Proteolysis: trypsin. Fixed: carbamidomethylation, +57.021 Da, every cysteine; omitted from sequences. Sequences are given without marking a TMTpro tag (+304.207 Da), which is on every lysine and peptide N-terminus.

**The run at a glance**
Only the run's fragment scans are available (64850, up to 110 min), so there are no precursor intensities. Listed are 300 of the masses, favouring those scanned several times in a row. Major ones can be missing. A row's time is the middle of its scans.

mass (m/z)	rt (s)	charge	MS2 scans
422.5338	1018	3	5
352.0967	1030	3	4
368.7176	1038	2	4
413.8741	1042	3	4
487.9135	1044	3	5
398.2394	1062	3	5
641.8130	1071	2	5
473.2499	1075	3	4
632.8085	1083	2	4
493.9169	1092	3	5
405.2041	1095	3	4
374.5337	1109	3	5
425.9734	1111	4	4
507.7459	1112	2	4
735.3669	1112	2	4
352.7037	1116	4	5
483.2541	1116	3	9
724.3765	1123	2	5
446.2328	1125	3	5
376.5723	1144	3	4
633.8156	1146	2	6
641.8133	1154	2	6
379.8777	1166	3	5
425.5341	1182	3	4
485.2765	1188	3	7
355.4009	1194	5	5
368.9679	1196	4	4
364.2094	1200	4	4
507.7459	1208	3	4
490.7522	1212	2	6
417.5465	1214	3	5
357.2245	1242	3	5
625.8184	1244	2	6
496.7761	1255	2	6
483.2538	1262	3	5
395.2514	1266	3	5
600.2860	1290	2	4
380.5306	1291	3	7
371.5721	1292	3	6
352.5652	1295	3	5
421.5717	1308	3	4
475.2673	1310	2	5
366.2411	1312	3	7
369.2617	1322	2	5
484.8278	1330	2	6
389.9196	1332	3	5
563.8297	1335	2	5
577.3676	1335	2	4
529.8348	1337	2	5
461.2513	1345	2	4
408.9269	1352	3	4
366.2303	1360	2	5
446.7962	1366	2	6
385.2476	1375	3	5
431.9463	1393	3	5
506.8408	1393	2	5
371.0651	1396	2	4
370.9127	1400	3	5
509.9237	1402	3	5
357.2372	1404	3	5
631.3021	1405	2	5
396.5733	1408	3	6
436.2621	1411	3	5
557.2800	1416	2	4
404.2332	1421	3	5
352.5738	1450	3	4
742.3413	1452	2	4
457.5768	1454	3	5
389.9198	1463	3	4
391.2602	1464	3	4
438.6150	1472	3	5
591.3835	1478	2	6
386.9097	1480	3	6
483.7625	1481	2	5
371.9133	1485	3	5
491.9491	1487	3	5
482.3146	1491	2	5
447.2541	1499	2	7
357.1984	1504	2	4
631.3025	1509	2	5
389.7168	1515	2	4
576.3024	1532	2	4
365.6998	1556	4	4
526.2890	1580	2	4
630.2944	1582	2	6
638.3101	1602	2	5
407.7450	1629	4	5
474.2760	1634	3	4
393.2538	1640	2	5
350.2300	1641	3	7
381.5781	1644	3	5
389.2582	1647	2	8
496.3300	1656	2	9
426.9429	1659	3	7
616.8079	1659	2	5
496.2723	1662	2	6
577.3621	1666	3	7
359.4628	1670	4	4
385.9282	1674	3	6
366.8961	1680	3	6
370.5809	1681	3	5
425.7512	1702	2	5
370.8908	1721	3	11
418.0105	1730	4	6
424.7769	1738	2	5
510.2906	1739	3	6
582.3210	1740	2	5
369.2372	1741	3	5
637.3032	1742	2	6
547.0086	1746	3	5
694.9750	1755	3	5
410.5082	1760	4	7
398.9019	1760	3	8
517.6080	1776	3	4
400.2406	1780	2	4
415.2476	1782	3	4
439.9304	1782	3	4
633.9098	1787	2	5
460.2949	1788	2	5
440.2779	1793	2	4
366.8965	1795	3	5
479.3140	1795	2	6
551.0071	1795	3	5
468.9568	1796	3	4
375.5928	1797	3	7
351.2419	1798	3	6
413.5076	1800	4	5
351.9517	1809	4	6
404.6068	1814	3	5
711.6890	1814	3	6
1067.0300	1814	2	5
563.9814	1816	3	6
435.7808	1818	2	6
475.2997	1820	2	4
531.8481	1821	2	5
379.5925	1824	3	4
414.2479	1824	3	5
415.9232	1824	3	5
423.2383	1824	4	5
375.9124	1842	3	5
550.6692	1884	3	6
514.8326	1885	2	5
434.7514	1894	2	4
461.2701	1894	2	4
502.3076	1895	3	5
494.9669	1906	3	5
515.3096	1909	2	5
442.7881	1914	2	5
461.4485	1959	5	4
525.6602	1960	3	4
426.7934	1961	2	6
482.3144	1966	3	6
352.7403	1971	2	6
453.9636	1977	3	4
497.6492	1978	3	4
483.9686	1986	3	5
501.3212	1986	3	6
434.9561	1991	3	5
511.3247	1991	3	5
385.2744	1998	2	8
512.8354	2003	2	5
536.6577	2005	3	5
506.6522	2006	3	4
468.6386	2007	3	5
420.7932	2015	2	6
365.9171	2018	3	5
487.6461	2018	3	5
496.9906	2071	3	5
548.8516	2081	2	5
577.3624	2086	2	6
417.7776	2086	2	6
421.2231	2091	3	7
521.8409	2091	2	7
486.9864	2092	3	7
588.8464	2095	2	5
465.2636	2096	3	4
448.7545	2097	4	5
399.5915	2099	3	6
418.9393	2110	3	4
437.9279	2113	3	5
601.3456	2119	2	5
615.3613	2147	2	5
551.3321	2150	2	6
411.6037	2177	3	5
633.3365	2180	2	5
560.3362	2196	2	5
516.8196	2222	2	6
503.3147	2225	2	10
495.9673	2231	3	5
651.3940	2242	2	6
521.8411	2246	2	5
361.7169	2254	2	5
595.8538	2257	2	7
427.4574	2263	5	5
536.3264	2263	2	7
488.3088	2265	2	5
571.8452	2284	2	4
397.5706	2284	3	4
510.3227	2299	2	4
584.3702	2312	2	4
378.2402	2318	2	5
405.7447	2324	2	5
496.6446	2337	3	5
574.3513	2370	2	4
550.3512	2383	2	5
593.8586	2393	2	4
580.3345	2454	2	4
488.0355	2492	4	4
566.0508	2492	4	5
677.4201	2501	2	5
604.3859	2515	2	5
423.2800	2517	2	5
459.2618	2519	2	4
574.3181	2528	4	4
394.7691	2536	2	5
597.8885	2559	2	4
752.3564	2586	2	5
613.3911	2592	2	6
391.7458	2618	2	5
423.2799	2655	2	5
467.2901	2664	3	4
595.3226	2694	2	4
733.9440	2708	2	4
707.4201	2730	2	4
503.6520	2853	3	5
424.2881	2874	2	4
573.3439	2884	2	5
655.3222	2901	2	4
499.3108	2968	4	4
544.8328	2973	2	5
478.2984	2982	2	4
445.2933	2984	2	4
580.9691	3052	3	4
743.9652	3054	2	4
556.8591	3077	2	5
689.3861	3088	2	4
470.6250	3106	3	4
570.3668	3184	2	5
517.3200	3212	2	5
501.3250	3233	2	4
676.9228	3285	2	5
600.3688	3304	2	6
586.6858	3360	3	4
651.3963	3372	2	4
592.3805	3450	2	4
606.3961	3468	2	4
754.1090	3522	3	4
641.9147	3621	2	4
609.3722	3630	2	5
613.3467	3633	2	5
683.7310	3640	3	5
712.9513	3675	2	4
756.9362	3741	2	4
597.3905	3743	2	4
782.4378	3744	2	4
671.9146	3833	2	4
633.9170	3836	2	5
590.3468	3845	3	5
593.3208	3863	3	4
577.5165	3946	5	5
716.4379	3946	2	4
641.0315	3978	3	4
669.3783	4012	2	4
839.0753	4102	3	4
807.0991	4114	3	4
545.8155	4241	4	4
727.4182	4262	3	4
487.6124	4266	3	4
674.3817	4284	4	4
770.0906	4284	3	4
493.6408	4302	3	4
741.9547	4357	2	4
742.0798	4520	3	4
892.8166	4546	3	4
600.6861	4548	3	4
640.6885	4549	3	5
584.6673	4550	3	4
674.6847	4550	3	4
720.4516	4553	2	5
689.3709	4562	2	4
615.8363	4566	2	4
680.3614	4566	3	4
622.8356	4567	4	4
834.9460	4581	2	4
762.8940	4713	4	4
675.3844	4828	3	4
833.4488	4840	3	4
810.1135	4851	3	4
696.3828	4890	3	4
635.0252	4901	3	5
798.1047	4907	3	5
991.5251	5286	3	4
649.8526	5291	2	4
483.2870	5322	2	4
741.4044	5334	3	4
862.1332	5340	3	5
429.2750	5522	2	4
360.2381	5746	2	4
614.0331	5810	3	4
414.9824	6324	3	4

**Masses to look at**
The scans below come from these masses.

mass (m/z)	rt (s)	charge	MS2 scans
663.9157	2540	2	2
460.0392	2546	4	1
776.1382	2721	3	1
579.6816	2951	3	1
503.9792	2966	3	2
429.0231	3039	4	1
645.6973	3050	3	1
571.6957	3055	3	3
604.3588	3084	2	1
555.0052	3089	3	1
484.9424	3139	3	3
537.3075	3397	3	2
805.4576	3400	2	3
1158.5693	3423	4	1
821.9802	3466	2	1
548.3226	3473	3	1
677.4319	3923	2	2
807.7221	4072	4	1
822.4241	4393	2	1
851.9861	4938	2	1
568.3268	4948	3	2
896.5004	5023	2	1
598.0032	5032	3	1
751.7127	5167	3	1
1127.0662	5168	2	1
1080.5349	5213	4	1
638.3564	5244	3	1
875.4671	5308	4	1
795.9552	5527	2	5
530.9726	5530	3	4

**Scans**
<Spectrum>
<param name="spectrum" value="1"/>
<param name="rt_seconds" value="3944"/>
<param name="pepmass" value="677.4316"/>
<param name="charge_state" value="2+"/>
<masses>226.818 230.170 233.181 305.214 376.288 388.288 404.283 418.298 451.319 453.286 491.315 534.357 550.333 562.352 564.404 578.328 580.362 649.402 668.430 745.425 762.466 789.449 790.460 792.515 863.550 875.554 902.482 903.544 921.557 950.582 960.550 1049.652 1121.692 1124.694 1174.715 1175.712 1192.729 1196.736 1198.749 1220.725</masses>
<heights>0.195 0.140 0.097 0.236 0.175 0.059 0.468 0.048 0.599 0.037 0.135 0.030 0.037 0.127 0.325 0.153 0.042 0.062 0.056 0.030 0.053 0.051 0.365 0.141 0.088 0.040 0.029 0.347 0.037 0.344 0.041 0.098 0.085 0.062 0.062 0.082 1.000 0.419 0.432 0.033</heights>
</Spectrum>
Best candidate: VSADILK
P(correct): 75%
Not ruled out: something unlisted (25%)
Fragment assignments:
m/z 451.32: y1
m/z 404.28: b1
m/z 790.46: b5
m/z 903.54: b6
m/z 950.58: y6
m/z 564.40: y2
m/z 305.21: whole tag
m/z 376.29: a1
m/z 792.52: y4
m/z 491.32: b2
m/z 562.35: b3
m/z 863.55: y5
m/z 668.43: p-H2O++
m/z 762.47: a5
m/z 875.55: a6
m/z 534.36: a3

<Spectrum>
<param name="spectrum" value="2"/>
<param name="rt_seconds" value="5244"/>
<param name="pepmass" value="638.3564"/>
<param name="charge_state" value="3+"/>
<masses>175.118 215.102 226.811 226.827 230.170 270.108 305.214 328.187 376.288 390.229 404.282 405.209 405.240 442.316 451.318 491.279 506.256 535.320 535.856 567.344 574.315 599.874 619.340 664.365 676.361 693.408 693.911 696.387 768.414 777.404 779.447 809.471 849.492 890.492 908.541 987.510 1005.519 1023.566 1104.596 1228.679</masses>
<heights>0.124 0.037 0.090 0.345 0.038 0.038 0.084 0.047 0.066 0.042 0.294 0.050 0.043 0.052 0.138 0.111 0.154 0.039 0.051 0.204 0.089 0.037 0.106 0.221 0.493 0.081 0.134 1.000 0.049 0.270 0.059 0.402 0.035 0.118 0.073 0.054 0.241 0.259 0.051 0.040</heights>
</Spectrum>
Best candidate: VYEIVDLTGLTTER
P(correct): 99%
Fragment assignments:
m/z 696.39: b3
m/z 676.36: y6
m/z 809.47: b4
m/z 404.28: b1
m/z 777.40: y7
m/z 1023.57: b6
m/z 1005.52: y9
m/z 567.34: b2
m/z 506.26: y4
m/z 175.12: y1
m/z 890.49: y8
m/z 619.34: y5
m/z 305.21: whole tag
m/z 908.54: b5
m/z 376.29: a1
m/z 987.51: y9-H2O
m/z 1104.60: y10
m/z 405.21: y3
m/z 328.19: int. IVD
m/z 215.10: int. VD

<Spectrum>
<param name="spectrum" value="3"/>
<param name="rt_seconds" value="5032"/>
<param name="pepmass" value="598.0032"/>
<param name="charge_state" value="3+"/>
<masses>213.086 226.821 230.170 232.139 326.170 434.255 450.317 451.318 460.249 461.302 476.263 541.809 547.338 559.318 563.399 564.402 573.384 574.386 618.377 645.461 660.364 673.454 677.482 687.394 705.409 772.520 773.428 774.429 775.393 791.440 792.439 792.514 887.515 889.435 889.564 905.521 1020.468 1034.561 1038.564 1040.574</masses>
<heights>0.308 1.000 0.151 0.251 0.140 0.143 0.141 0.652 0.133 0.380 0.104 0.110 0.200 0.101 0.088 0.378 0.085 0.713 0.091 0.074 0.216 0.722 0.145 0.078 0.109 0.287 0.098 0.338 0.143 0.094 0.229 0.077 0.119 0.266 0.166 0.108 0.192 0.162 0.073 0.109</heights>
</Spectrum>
Best candidate: GVLVVMNDTVLDGR
P(correct): 99%
Fragment assignments:
m/z 673.45: b4
m/z 574.39: b3
m/z 461.30: b2
m/z 772.52: b5
m/z 889.44: y8
m/z 232.14: y2
m/z 660.36: y6
m/z 1020.47: y9
m/z 775.39: y7
m/z 460.25: y4
m/z 559.32: y5
m/z 645.46: a4

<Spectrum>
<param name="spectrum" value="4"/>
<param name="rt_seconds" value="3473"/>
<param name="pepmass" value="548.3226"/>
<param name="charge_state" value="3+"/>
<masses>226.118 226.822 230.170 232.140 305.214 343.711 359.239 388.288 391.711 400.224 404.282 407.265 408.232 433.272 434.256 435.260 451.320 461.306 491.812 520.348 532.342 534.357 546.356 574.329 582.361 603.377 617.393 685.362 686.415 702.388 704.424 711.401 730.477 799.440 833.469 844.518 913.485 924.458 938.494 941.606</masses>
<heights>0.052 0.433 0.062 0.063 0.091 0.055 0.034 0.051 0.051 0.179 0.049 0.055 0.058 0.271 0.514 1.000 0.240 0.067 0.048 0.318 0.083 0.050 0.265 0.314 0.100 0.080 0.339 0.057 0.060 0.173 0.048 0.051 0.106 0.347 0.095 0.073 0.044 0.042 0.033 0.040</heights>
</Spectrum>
Best candidate: QLALNPQGSAAIR
P(correct): 99%
Fragment assignments:
m/z 799.44: y8
m/z 617.39: b3
m/z 574.33: y6
m/z 433.27: b1
m/z 546.36: b2
m/z 400.22: y8++
m/z 702.39: y7
m/z 730.48: b4
m/z 305.21: whole tag
m/z 844.52: b5
m/z 685.36: y7-NH3
m/z 391.71: y8-NH3++
m/z 913.49: y9
m/z 359.24: y3

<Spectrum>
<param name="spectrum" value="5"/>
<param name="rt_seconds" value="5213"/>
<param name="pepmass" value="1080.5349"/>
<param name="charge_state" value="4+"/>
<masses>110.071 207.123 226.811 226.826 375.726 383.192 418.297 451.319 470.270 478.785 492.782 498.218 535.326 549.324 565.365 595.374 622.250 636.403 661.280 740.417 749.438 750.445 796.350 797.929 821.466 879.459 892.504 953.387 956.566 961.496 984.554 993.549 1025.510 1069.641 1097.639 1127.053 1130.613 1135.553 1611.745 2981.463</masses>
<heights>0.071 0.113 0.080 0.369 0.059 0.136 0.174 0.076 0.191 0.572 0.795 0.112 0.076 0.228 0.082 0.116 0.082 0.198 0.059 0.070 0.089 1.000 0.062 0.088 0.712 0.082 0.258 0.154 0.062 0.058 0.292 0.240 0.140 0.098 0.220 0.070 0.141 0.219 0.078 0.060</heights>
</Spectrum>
Best candidate: IFANPHLPGIDDYYEPFDFDYQNLHTAPEGSK
P(correct): 99%
Fragment assignments:
m/z 750.45: b4
m/z 492.78: b6++
m/z 821.47: y5
m/z 984.55: b6
m/z 892.50: y6
m/z 993.55: y7
m/z 549.32: b7++
m/z 1097.64: b7
m/z 1135.55: y17++
m/z 636.40: b3
m/z 418.30: b1
m/z 1130.61: y8
m/z 1025.51: b15++
m/z 383.19: int. PGID
m/z 595.37: y3
m/z 498.22: int. PGIDD
m/z 1069.64: a7
m/z 797.93: b12++
m/z 565.37: b2
m/z 622.25: int. PFDFD
m/z 879.46: b13++
m/z 1611.75: y25++
m/z 451.32: y1
m/z 110.07: Imm-H
m/z 740.42: b11++
m/z 956.57: a6
m/z 661.28: int. PGIDDY

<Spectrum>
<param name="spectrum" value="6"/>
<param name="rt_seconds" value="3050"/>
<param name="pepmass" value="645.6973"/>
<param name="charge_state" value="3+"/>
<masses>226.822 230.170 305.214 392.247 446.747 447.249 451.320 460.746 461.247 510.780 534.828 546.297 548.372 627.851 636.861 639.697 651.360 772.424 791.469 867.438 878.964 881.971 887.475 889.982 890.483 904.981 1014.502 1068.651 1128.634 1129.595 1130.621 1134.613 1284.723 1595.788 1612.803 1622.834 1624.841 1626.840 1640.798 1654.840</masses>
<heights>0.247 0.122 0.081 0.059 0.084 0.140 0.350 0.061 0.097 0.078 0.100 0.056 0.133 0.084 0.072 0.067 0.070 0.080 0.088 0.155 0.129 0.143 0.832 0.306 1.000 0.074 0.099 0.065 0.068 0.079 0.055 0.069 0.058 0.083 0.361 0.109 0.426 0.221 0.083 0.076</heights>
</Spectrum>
Best candidate: STSASEFISNKR
P(correct): 90%
Fragment assignments:
m/z 867.44: b6
m/z 534.83: y6++
m/z 1014.50: b7
m/z 791.47: y4-NH3
m/z 305.21: whole tag
m/z 772.42: y11++
m/z 651.36: b4
m/z 639.70: p-H2O+++
m/z 1068.65: y6
m/z 392.25: b1
m/z 1284.72: y8

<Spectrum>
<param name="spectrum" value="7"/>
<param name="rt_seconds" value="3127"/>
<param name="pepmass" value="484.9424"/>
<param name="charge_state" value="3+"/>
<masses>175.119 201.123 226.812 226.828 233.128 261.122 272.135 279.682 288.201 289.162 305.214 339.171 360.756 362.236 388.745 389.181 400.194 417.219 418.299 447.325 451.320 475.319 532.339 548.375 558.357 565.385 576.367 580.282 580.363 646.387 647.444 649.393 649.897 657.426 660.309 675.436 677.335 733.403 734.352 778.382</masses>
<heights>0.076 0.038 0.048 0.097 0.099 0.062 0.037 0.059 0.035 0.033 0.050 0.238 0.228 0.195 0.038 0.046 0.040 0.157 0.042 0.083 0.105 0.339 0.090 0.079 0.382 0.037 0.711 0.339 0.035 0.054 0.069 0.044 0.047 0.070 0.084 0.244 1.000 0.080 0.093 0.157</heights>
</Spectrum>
Best candidate: GLTVTPYQNR
P(correct): 99%
Fragment assignments:
m/z 677.34: y5
m/z 576.37: b3
m/z 558.36: b3-H2O
m/z 475.32: b2
m/z 580.28: y4
m/z 675.44: b4
m/z 339.17: y5++
m/z 362.24: b1
m/z 417.22: y3
m/z 778.38: y6
m/z 233.13: int. PY-CO
m/z 660.31: y5-NH3
m/z 447.33: a2
m/z 548.38: a3
m/z 175.12: y1
m/z 657.43: b4-H2O
m/z 647.44: a4
m/z 261.12: int. PY
m/z 305.21: whole tag
m/z 389.18: int. PYQ
m/z 400.19: y3-NH3
m/z 201.12: int. TV
m/z 272.14: y2-NH3
m/z 289.16: y2

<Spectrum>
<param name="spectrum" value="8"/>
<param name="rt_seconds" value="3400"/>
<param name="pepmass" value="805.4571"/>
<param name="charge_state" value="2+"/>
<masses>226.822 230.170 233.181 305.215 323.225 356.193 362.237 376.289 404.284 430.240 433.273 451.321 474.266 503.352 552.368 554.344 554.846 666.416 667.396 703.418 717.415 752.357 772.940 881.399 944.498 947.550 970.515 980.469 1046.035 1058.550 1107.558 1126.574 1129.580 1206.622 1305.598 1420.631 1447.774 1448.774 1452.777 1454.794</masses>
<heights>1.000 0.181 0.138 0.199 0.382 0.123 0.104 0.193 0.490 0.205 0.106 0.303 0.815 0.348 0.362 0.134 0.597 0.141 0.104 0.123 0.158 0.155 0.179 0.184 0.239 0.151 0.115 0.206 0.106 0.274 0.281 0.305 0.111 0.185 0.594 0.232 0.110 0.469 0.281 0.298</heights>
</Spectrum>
Best candidate: VVYGGYDTK
P(correct): 99%
Fragment assignments:
m/z 404.28: b1
m/z 552.37: y2
m/z 503.35: b2
m/z 451.32: y1
m/z 1107.56: y7
m/z 1058.55: b7
m/z 944.50: y6
m/z 305.22: whole tag
m/z 376.29: a1
m/z 666.42: b3
m/z 667.40: y3

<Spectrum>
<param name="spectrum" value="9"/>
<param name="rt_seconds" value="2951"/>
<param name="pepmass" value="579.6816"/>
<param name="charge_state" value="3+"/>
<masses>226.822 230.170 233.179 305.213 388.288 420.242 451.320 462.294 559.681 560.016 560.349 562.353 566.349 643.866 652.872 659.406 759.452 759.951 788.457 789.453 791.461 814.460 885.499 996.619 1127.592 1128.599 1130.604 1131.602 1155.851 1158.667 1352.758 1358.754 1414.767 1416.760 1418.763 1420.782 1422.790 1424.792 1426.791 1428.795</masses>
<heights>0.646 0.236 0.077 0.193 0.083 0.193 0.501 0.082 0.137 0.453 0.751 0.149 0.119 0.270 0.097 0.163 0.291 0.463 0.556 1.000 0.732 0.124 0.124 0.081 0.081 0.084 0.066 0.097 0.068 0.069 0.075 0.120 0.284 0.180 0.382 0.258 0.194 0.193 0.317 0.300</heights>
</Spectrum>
Best candidate: DKATFDK
P(correct): 98%
Fragment assignments:
m/z 451.32: y1
m/z 643.87: b6++
m/z 305.21: whole tag
m/z 420.24: b1
m/z 659.41: y6++
m/z 885.50: y5
m/z 814.46: y4
m/z 566.35: y2
m/z 462.29: b3++

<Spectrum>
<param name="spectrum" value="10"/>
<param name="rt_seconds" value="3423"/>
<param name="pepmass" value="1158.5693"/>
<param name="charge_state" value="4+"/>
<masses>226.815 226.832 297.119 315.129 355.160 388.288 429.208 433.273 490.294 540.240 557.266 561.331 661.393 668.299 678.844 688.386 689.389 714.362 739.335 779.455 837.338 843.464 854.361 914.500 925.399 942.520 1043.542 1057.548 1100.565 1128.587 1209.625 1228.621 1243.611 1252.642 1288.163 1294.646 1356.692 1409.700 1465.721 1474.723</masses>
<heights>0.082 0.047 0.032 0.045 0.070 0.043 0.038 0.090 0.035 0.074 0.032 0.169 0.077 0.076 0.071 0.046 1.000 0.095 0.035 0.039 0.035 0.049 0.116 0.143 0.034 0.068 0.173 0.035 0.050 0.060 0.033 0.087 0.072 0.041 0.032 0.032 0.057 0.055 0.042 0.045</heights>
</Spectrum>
Best candidate: QGAQPGAEGQQADAAEGGEASANKGGDDVIDADYKDVN
P(correct): 99%
Fragment assignments:
m/z 689.39: b4
m/z 1043.54: b8
m/z 561.33: b3
m/z 914.50: b7
m/z 433.27: b1
m/z 1228.62: b10
m/z 661.39: a4
m/z 540.24: int. PGAEGQ
m/z 1243.61: y8
m/z 355.16: int. PGAE
m/z 942.52: y5
m/z 1128.59: y7
m/z 1356.69: b11
m/z 1409.70: y22++
m/z 1100.57: b9
m/z 843.46: b6
m/z 315.13: int. EGQ
m/z 1465.72: y23-NH3++
m/z 1252.64: y18++
m/z 779.46: y4
m/z 490.29: b2
m/z 1057.55: y6
m/z 1288.16: y19++
m/z 297.12: int. EGQ-H2O

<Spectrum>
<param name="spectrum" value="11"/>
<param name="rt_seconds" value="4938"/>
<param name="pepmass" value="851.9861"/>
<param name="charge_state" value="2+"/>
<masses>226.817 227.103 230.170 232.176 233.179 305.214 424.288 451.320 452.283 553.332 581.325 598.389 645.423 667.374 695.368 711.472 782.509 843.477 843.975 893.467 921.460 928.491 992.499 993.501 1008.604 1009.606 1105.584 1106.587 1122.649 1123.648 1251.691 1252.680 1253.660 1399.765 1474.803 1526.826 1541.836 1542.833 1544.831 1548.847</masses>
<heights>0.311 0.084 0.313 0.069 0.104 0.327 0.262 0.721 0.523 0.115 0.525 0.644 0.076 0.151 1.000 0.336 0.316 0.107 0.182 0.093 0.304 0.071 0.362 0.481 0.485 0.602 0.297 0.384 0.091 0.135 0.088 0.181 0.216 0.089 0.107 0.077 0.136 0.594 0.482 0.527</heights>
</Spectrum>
Best candidate: FENPEALFK
P(correct): 99%
Fragment assignments:
m/z 695.37: b3
m/z 451.32: y1
m/z 598.39: y2
m/z 1009.61: y6 M+1
m/z 581.33: b2
m/z 452.28: b1
m/z 1008.60: y6
m/z 1106.59: b7 M+1
m/z 992.50: b6
m/z 711.47: y3
m/z 305.21: whole tag
m/z 782.51: y4
m/z 921.46: b5
m/z 1105.58: b7
m/z 424.29: a1
m/z 843.98: p-NH3++ M+1
m/z 667.37: a3
m/z 553.33: a2
m/z 843.48: p-NH3++
m/z 893.47: a5
m/z 1122.65: y7
m/z 1251.69: y8
m/z 227.10: int. PE

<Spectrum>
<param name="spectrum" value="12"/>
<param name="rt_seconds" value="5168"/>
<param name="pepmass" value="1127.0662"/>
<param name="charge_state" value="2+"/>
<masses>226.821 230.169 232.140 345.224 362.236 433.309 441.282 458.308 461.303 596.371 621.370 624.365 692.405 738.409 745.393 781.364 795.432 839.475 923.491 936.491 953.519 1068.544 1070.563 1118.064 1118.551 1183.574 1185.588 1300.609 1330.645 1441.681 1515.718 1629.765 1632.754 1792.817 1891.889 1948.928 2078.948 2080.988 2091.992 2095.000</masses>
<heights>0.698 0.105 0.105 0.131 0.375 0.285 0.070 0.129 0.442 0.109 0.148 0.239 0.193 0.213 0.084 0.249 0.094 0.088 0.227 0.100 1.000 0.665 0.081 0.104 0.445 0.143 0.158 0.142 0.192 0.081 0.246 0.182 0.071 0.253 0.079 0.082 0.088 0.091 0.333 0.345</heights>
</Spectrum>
Best candidate: GVYNGQFDDNFAYLLGR
P(correct): 99%
Fragment assignments:
m/z 953.52: y8
m/z 1068.54: y9
m/z 1118.55: p-NH3++
m/z 461.30: b2
m/z 362.24: b1
m/z 433.31: a2
m/z 1792.82: y15
m/z 1515.72: y13
m/z 624.37: b3
m/z 923.49: b6
m/z 738.41: b4
m/z 692.41: y6
m/z 1330.65: y11
m/z 1629.77: y14
m/z 1185.59: b8
m/z 621.37: y5
m/z 1183.57: y10
m/z 1300.61: b9
m/z 345.22: y3
m/z 458.31: y4
m/z 596.37: a3
m/z 232.14: y2
m/z 1118.06: p-H2O++
m/z 936.49: y8-NH3
m/z 795.43: b5
m/z 839.48: y7
m/z 1441.68: y12-NH3
m/z 1070.56: b7
m/z 1891.89: y16
m/z 1632.75: b12
m/z 441.28: y4-NH3

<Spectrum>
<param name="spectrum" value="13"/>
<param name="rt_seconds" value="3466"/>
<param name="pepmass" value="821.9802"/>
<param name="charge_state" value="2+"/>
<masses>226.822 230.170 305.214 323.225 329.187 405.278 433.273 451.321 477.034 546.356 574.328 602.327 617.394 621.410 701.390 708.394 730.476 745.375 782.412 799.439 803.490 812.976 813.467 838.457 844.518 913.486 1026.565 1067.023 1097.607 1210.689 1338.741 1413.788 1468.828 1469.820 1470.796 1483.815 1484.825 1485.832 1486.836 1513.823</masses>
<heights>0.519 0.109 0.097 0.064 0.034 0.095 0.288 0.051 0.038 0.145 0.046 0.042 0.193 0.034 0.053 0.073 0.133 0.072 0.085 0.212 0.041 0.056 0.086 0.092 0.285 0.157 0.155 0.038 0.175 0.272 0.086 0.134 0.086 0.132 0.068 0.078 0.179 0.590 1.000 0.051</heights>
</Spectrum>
Same neutral mass as scan 4, in a different charge state and at about the same time. Shared peaks include that scan's b1, b2, b3, b4, b5, y6, y8 and y9.
Best candidate: QLALNPQGSAAIR
P(correct): 99%
Fragment assignments:
m/z 433.27: b1
m/z 844.52: b5
m/z 1210.69: y12
m/z 799.44: y8
m/z 617.39: b3
m/z 1097.61: y11
m/z 913.49: y9
m/z 1026.57: y10
m/z 546.36: b2
m/z 730.48: b4
m/z 1469.82: b12 M+1
m/z 305.21: whole tag
m/z 405.28: a1
m/z 1338.74: b11-NH3
m/z 1468.83: b12
m/z 813.47: p-NH3++
m/z 782.41: y8-NH3
m/z 812.98: p-H2O++
m/z 574.33: y6

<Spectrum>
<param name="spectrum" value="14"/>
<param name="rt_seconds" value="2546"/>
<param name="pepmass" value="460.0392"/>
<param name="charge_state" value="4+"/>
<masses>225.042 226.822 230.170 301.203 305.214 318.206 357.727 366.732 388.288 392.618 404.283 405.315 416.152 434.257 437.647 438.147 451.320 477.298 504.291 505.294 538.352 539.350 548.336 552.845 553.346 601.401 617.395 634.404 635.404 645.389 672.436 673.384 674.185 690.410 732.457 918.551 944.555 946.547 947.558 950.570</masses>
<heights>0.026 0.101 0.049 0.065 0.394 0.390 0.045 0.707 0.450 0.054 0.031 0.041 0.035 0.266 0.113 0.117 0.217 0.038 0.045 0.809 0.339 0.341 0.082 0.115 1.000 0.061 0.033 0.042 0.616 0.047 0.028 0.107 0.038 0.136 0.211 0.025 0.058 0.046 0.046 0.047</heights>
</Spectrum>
Best candidate: EAPAKPPSK
P(correct): 99%
Fragment assignments:
m/z 553.35: b5++
m/z 505.29: b2
m/z 366.73: y4++
m/z 635.40: y3
m/z 305.21: whole tag
m/z 318.21: y3++
m/z 538.35: y2
m/z 434.26: b1
m/z 451.32: y1
m/z 732.46: y4
m/z 673.38: b4
m/z 601.40: int. PAK
m/z 645.39: a4
m/z 357.73: y4-H2O++
m/z 477.30: a2
m/z 617.40: y3-H2O
m/z 672.44: int. APAK

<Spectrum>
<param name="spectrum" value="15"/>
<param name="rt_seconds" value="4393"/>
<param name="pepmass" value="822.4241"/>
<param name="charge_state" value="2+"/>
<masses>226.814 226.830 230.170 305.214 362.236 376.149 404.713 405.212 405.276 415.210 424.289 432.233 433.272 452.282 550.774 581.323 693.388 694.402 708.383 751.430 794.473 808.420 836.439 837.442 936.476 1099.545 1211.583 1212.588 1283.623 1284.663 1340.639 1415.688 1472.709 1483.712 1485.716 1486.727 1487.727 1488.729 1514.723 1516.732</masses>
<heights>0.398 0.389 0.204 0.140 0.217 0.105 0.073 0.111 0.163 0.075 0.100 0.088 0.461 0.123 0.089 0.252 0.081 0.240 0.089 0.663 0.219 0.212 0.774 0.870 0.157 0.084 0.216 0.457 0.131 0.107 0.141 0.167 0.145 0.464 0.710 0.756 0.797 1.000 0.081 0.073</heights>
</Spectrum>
Best candidate: GAPYDQYLAWR
P(correct): 90%
Fragment assignments:
m/z 836.44: y6
m/z 433.27: b2
m/z 362.24: b1
m/z 1211.58: y9
m/z 808.42: b5
m/z 405.28: a2
m/z 936.48: b6
m/z 305.21: whole tag
m/z 405.21: int. QYL
m/z 376.15: int. PYD
m/z 708.38: y5
m/z 432.23: y3
m/z 1099.55: b7
m/z 693.39: b4
m/z 415.21: y3-NH3

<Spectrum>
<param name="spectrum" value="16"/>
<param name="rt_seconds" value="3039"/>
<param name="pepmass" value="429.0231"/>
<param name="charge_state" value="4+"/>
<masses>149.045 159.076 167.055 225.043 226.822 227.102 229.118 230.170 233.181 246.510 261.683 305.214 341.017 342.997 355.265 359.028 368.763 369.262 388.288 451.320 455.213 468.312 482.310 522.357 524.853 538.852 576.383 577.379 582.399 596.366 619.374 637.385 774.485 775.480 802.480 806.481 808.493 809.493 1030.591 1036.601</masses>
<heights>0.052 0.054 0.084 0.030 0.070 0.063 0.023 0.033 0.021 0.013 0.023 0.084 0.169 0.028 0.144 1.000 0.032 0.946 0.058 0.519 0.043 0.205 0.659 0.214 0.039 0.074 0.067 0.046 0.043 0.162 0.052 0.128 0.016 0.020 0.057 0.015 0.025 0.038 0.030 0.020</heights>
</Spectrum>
Best candidate: KPELDAK
P(correct): 99%
Fragment assignments:
m/z 369.26: b1++
m/z 482.31: b3++
m/z 451.32: y1
m/z 522.36: y2
m/z 596.37: b5++
m/z 637.39: y3
m/z 305.21: whole tag
m/z 538.85: b4++
m/z 227.10: int. PE
m/z 619.37: y3-H2O
m/z 455.21: int. PELD
m/z 261.68: y2++
m/z 229.12: int. LD

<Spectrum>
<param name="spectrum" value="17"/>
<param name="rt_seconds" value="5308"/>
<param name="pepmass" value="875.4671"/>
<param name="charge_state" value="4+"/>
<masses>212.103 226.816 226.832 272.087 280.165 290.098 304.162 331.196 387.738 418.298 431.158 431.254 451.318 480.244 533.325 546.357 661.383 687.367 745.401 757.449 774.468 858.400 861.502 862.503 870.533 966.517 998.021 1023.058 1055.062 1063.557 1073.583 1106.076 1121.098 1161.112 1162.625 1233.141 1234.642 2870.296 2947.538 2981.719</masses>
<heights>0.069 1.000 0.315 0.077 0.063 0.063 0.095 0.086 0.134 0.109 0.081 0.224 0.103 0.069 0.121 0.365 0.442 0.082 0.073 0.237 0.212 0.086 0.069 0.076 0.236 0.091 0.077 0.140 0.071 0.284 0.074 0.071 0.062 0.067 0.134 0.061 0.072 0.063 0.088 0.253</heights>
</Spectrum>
Best candidate: IDQLSSDVQTLNAKVDQLSNDVNAM[+15.9949]R
P(correct): 90%
Fragment assignments:
m/z 661.38: b3
m/z 1063.56: b7
m/z 774.47: b4
m/z 1162.63: b8
m/z 533.33: b2
m/z 418.30: b1
m/z 858.40: y8-CH4SO
m/z 272.09: int. SSD-H2O
m/z 998.02: y15++
m/z 862.50: b5 M+1
m/z 861.50: b5
m/z 290.10: int. SSD

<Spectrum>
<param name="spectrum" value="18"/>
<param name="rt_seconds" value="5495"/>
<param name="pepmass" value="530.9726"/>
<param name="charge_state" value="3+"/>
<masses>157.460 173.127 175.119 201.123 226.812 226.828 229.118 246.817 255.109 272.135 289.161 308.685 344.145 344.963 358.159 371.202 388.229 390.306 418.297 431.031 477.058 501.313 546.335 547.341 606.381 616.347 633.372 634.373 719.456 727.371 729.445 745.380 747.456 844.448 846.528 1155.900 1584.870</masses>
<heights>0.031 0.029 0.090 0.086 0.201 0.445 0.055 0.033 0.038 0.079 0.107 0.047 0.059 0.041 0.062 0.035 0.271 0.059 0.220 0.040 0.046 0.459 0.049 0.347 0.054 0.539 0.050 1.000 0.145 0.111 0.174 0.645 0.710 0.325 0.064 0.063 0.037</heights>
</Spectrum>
Best candidate: LESLVEDLVNR
P(correct): 99%
Fragment assignments:
m/z 634.37: b3
m/z 747.46: b4
m/z 745.38: y6
m/z 501.31: y4
m/z 547.34: b2
m/z 844.45: y7
m/z 388.23: y3
m/z 418.30: b1
m/z 729.45: b4-H2O
m/z 719.46: a4
m/z 727.37: y6-H2O
m/z 289.16: y2
m/z 175.12: y1
m/z 201.12: int. SL
m/z 272.14: y2-NH3
m/z 846.53: b5
m/z 358.16: int. EDL
m/z 390.31: a1
m/z 344.15: int. VED
m/z 229.12: int. VE
m/z 606.38: a3
m/z 371.20: y3-NH3
m/z 173.13: int. SL-CO

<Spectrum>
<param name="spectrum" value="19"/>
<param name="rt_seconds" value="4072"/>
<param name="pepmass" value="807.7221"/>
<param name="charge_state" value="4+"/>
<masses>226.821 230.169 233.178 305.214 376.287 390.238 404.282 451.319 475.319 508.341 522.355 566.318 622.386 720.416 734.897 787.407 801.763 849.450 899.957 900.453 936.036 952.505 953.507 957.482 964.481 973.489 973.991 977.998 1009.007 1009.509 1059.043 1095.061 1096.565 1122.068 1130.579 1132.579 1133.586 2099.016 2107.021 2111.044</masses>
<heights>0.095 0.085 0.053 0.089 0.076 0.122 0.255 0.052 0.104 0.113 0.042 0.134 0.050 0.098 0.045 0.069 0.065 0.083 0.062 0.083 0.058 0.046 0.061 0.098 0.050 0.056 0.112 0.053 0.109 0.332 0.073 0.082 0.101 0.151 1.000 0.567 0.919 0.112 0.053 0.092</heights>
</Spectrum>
Best candidate: VSQTPTNVLITGESGTGKEVVAK
P(correct): 60%
Not ruled out: something unlisted (40%)
Fragment assignments:
m/z 404.28: b1
m/z 720.42: b4
m/z 305.21: whole tag
m/z 376.29: a1
m/z 936.04: y13++
m/z 451.32: y1
m/z 522.36: y2

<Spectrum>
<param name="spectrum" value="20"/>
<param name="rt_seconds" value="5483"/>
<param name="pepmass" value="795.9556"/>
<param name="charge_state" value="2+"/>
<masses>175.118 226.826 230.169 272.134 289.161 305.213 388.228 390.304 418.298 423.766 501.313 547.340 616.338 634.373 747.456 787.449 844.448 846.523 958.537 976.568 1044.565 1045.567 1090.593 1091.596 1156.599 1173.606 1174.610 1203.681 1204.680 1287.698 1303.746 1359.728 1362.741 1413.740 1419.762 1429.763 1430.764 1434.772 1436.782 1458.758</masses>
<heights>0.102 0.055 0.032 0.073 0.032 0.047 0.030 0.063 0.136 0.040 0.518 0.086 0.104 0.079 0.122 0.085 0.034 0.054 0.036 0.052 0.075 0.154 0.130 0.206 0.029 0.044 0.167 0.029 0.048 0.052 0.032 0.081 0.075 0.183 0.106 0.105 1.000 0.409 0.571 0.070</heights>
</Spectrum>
Same neutral mass as scan 18, in a different charge state and at about the same time. Recurring here: scan 18's b3, b4, b5, y1, y2, y3, y4 and y7.
Best candidate: LESLVEDLVNR
P(correct): 99%
Fragment assignments:
m/z 501.31: y4
m/z 418.30: b1
m/z 1090.59: b7
m/z 747.46: b4
m/z 616.34: y5
m/z 175.12: y1
m/z 547.34: b2
m/z 634.37: b3
m/z 1044.57: y9
m/z 272.13: y2-NH3
m/z 390.30: a1
m/z 846.52: b5
m/z 305.21: whole tag
m/z 1173.61: y10
m/z 844.45: y7
m/z 289.16: y2
m/z 388.23: y3
m/z 1203.68: b8

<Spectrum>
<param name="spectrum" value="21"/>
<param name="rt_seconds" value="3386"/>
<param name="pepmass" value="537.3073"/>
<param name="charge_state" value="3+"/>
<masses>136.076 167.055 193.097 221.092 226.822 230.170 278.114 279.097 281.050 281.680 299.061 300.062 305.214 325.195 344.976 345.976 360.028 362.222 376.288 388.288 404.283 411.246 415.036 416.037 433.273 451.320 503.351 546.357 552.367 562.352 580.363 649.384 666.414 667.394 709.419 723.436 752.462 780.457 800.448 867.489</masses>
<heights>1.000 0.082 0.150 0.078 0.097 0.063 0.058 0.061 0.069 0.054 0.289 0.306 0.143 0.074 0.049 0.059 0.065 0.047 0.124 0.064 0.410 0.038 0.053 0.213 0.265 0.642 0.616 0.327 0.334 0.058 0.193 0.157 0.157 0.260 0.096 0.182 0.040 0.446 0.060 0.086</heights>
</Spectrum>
Same neutral mass as scan 8, in a different charge state and at about the same time. Recurring here: scan 8's b1, b2, b3, y1, y2 and y3.
Best candidate: VVYGGYDTK
P(correct): 99%
Fragment assignments:
m/z 136.08: Imm-Y
m/z 451.32: y1
m/z 503.35: b2
m/z 780.46: b5
m/z 404.28: b1
m/z 552.37: y2
m/z 667.39: y3
m/z 723.44: b4
m/z 649.38: y3-H2O
m/z 666.41: b3
m/z 193.10: int. YG-CO
m/z 305.21: whole tag
m/z 376.29: a1
m/z 221.09: int. YG
m/z 325.20: y3-H2O++
m/z 279.10: int. YD
m/z 278.11: int. YGG
m/z 752.46: a5

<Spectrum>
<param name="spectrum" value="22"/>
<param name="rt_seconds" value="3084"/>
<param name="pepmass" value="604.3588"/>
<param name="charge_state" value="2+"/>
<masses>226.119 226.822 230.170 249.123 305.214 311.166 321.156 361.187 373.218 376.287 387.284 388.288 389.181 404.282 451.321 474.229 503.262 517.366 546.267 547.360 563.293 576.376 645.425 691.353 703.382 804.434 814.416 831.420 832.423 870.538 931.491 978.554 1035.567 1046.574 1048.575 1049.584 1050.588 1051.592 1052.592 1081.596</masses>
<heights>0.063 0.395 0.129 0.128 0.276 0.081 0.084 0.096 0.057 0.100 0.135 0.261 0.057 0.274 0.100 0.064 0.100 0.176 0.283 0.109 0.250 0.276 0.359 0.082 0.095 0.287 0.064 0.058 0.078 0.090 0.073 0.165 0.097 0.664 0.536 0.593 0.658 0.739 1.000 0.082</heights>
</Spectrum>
Best candidate: VLQPGAYR
P(correct): 80%
Not ruled out: something unlisted (20%)
Fragment assignments:
m/z 645.43: b3
m/z 804.43: y7
m/z 546.27: y5-NH3
m/z 305.21: whole tag
m/z 404.28: b1
m/z 563.29: y5
m/z 517.37: b2
m/z 376.29: a1
m/z 870.54: b6
m/z 321.16: y2-NH3
m/z 691.35: y6
m/z 226.12: int. PGA
m/z 389.18: int. PGAY

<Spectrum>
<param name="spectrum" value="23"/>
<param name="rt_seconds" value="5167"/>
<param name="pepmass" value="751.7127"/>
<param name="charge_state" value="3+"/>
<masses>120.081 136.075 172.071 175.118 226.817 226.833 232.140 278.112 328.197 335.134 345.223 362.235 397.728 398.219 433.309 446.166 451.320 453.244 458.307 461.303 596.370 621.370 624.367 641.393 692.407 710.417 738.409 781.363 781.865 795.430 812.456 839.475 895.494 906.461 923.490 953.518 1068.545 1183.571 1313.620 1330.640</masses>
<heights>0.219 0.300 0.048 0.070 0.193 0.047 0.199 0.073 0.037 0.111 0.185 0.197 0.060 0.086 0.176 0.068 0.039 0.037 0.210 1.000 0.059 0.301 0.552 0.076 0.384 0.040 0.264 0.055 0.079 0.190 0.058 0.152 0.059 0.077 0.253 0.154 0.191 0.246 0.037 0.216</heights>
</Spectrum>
Same neutral mass as scan 12, at another charge and at about the same time. Shared peaks include that scan's y4, y5, y6, y7, y8, y9, y10 and y11.
Best candidate: GVYNGQFDDNFAYLLGR
P(correct): 99%
Fragment assignments:
m/z 461.30: b2
m/z 624.37: b3
m/z 692.41: y6
m/z 621.37: y5
m/z 136.08: Imm-Y
m/z 738.41: b4
m/z 923.49: b6
m/z 1183.57: y10
m/z 120.08: Imm-F
m/z 1330.64: y11
m/z 458.31: y4
m/z 232.14: y2
m/z 362.24: b1
m/z 1068.55: y9
m/z 795.43: b5
m/z 345.22: y3
m/z 433.31: a2
m/z 953.52: y8
m/z 839.48: y7
m/z 335.13: int. YNG
m/z 906.46: b6-NH3
m/z 278.11: int. YN
m/z 175.12: y1
m/z 895.49: a6
m/z 596.37: a3
m/z 172.07: int. NG
m/z 710.42: a4
m/z 328.20: y3-NH3
m/z 1313.62: y11-NH3

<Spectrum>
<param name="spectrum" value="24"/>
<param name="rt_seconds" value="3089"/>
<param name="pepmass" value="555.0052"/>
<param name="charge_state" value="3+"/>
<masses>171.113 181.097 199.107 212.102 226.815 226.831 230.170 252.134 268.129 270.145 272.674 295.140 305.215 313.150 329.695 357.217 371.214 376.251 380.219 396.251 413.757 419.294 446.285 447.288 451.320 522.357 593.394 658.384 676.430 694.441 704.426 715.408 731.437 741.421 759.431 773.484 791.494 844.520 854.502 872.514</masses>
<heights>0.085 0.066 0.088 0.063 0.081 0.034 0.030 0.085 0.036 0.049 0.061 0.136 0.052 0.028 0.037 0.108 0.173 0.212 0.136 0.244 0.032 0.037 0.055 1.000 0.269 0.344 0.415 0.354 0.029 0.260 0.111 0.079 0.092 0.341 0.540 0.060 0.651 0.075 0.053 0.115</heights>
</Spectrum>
Best candidate: AAPNTIPTAAK
P(correct): 99%
Fragment assignments:
m/z 447.29: b2
m/z 791.49: y5
m/z 759.43: b5
m/z 593.39: y3
m/z 658.38: b4
m/z 522.36: y2
m/z 741.42: b5-H2O
m/z 451.32: y1
m/z 694.44: y4
m/z 396.25: y5++
m/z 376.25: b1
m/z 295.14: int. PNT-H2O
m/z 872.51: b6
m/z 731.44: a5
m/z 199.11: int. PT
m/z 171.11: int. PT-CO
m/z 252.13: int. PTA-H2O
m/z 844.52: a6
m/z 181.10: int. PT-H2O
m/z 212.10: int. PN
m/z 773.48: y5-H2O
m/z 854.50: b6-H2O
m/z 305.22: whole tag
m/z 270.15: int. PTA
m/z 419.29: a2
m/z 676.43: y4-H2O
m/z 313.15: int. PNT

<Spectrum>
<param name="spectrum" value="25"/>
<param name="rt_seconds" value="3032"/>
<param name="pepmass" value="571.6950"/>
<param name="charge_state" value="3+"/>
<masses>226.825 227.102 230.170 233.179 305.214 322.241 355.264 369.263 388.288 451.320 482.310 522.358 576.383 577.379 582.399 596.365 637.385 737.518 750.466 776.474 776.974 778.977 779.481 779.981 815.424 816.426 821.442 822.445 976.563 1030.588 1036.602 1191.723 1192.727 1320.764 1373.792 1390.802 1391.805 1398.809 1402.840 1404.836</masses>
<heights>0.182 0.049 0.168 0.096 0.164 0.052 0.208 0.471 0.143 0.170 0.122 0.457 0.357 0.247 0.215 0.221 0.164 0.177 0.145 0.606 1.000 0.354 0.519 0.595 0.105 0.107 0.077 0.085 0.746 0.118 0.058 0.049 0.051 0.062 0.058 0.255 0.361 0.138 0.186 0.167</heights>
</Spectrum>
The same neutral mass as scan 16, at another charge and at about the same time. Recurring here: scan 16's b1++, b3++, b5++, y1, y2 and y3.
Best candidate: KPELDAK
P(correct): 99%
Fragment assignments:
m/z 976.56: y6
m/z 369.26: b1++
m/z 522.36: y2
m/z 596.37: b5++
m/z 737.52: b1
m/z 451.32: y1
m/z 305.21: whole tag
m/z 637.39: y3
m/z 750.47: y4
m/z 482.31: b3++
m/z 1192.73: b5 M+1
m/z 1191.72: b5

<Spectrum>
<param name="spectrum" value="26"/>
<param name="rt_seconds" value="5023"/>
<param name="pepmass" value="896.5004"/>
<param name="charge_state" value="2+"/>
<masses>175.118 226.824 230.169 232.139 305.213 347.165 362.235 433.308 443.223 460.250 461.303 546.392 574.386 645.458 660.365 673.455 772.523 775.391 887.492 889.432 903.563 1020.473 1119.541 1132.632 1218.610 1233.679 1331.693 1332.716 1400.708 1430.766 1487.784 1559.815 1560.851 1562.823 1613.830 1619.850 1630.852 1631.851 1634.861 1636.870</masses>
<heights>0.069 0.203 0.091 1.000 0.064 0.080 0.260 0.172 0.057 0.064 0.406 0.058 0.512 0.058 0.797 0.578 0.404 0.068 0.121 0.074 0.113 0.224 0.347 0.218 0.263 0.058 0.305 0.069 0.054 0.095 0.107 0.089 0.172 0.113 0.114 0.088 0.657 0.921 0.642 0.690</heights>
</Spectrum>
The same neutral mass as scan 3, in a different charge state and at about the same time. The peaks in common include scan 3's b4, b5, y2, y4, y6, y7, y8 and y9.
Best candidate: GVLVVMNDTVLDGR
P(correct): 99%
Fragment assignments:
m/z 232.14: y2
m/z 660.37: y6
m/z 673.46: b4
m/z 574.39: b3
m/z 461.30: b2
m/z 772.52: b5
m/z 1119.54: y10
m/z 1331.69: y12
m/z 1218.61: y11
m/z 362.24: b1
m/z 1020.47: y9
m/z 1132.63: b8
m/z 433.31: a2
m/z 1560.85: b12
m/z 887.49: p-H2O++
m/z 903.56: b6
m/z 1430.77: y13
m/z 347.17: y3
m/z 889.43: y8
m/z 175.12: y1
m/z 775.39: y7
m/z 305.21: whole tag
m/z 460.25: y4
m/z 645.46: a4
m/z 546.39: a3
m/z 1233.68: b9
m/z 443.22: y4-NH3

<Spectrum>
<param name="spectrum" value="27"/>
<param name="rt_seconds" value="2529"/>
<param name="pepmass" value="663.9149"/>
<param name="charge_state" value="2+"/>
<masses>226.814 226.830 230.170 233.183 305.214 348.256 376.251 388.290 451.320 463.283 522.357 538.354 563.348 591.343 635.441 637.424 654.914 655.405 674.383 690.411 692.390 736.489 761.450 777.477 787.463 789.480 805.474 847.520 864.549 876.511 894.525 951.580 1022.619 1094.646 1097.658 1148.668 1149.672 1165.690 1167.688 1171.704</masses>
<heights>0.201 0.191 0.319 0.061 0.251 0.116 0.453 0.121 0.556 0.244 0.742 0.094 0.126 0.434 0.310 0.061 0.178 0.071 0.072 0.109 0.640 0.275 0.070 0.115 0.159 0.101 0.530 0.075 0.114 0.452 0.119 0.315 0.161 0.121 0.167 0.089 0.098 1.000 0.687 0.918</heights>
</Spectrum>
Best candidate: ASQTIAK
P(correct): 99%
Fragment assignments:
m/z 522.36: y2
m/z 692.39: b4
m/z 451.32: y1
m/z 805.47: b5
m/z 376.25: b1
m/z 876.51: b6
m/z 591.34: b3
m/z 951.58: y6
m/z 635.44: y3
m/z 736.49: y4
m/z 305.21: whole tag
m/z 463.28: b2
m/z 654.91: p-H2O++
m/z 787.46: b5-H2O
m/z 563.35: a3
m/z 348.26: a1
m/z 777.48: a5
m/z 864.55: y5
m/z 847.52: y5-NH3
m/z 674.38: b4-H2O
m/z 655.41: p-NH3++

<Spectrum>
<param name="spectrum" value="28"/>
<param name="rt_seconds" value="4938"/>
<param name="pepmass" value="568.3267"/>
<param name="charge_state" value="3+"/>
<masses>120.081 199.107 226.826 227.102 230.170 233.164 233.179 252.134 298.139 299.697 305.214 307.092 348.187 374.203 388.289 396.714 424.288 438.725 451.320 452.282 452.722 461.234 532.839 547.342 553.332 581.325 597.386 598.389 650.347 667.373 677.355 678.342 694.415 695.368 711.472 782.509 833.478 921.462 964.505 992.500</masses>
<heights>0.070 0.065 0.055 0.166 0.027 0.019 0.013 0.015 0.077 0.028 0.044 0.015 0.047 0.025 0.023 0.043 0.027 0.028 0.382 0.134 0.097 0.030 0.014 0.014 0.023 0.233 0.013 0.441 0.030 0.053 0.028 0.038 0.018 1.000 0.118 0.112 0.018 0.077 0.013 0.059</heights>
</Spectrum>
Same neutral mass as scan 11, in a different charge state and at about the same time. Recurring here: scan 11's b2, b3, b5, b6, y1, y2, y3 and y4.
Best candidate: FENPEALFK
P(correct): 99%
Fragment assignments:
m/z 695.37: b3
m/z 598.39: y2
m/z 451.32: y1
m/z 581.33: b2
m/z 227.10: int. PE
m/z 452.28: b1
m/z 711.47: y3
m/z 782.51: y4
m/z 921.46: b5
m/z 298.14: int. PEA
m/z 120.08: Imm-F
m/z 199.11: int. PE-CO
m/z 992.50: b6
m/z 667.37: a3
m/z 305.21: whole tag
m/z 678.34: b3-NH3
m/z 677.36: b3-H2O
m/z 299.70: y2++
m/z 424.29: a1
m/z 553.33: a2
m/z 964.51: a6

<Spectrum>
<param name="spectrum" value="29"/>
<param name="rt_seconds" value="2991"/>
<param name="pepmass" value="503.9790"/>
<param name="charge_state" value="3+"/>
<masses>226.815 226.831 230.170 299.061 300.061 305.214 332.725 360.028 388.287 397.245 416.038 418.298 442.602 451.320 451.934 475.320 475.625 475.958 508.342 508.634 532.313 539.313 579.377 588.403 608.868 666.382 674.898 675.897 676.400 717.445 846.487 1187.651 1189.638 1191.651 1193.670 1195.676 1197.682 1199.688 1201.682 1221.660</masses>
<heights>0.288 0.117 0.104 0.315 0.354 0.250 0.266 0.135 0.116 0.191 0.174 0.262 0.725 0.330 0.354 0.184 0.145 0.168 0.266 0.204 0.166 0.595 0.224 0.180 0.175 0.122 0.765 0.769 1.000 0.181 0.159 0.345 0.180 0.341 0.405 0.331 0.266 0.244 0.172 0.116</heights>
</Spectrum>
Best candidate: LGLEEGRK
P(correct): 98%
Fragment assignments:
m/z 451.32: y1
m/z 332.73: y3++
m/z 418.30: b1
m/z 305.21: whole tag
m/z 397.25: y4++
m/z 475.32: b2
m/z 717.45: b4
m/z 588.40: b3
m/z 846.49: b5

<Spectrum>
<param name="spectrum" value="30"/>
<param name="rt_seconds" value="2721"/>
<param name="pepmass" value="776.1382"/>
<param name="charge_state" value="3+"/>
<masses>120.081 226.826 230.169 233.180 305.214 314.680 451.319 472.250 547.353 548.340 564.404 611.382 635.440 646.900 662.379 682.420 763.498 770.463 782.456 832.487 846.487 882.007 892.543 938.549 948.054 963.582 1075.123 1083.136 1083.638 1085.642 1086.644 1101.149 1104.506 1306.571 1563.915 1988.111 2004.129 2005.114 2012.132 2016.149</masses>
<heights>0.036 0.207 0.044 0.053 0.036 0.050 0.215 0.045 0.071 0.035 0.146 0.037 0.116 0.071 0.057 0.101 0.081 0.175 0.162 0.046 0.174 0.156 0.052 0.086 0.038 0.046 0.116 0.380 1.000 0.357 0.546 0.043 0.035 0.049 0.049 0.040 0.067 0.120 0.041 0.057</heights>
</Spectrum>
Best candidate: RKAEQAAAEQALK
P(correct): 99%
Fragment assignments:
m/z 451.32: y1
m/z 770.46: p-NH3+++
m/z 846.49: b10++
m/z 782.46: b9++
m/z 882.01: b11++
m/z 564.40: y2
m/z 635.44: y3
m/z 682.42: b7++
m/z 938.55: b12++
m/z 763.50: y4
m/z 646.90: b6++
m/z 547.35: b4++
m/z 892.54: y5
m/z 1563.92: b9
m/z 963.58: y6
m/z 611.38: b5++
m/z 305.21: whole tag

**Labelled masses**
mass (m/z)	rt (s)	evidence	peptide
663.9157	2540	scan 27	ASQTIAK
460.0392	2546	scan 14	EAPAKPPSK
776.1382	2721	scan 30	RKAEQAAAEQALK
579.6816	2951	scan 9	DKATFDK
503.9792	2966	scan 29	LGLEEGRK
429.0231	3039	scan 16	KPELDAK
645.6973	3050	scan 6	STSASEFISNKR
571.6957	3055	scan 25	KPELDAK
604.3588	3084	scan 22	VLQPGAYR (uncertain)
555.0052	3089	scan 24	AAPNTIPTAAK
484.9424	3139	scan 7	GLTVTPYQNR
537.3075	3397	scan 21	VVYGGYDTK
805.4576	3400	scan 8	VVYGGYDTK
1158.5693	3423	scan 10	QGAQPGAEGQQADAAEGGEASANKGGDDVIDADYKDVN
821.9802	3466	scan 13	QLALNPQGSAAIR
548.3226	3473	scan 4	QLALNPQGSAAIR
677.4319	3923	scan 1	VSADILK (uncertain)
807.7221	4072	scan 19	VSQTPTNVLITGESGTGKEVVAK (uncertain)
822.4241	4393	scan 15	GAPYDQYLAWR
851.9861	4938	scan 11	FENPEALFK
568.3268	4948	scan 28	FENPEALFK
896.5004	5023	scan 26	GVLVVMNDTVLDGR
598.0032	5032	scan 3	GVLVVMNDTVLDGR
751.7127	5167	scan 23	GVYNGQFDDNFAYLLGR
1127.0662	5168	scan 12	GVYNGQFDDNFAYLLGR
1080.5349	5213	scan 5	IFANPHLPGIDDYYEPFDFDYQNLHTAPEGSK
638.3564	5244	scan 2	VYEIVDLTGLTTER
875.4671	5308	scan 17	IDQLSSDVQTLNAKVDQLSNDVNAM[+15.9949]R
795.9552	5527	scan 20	LESLVEDLVNR
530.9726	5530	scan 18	LESLVEDLVNR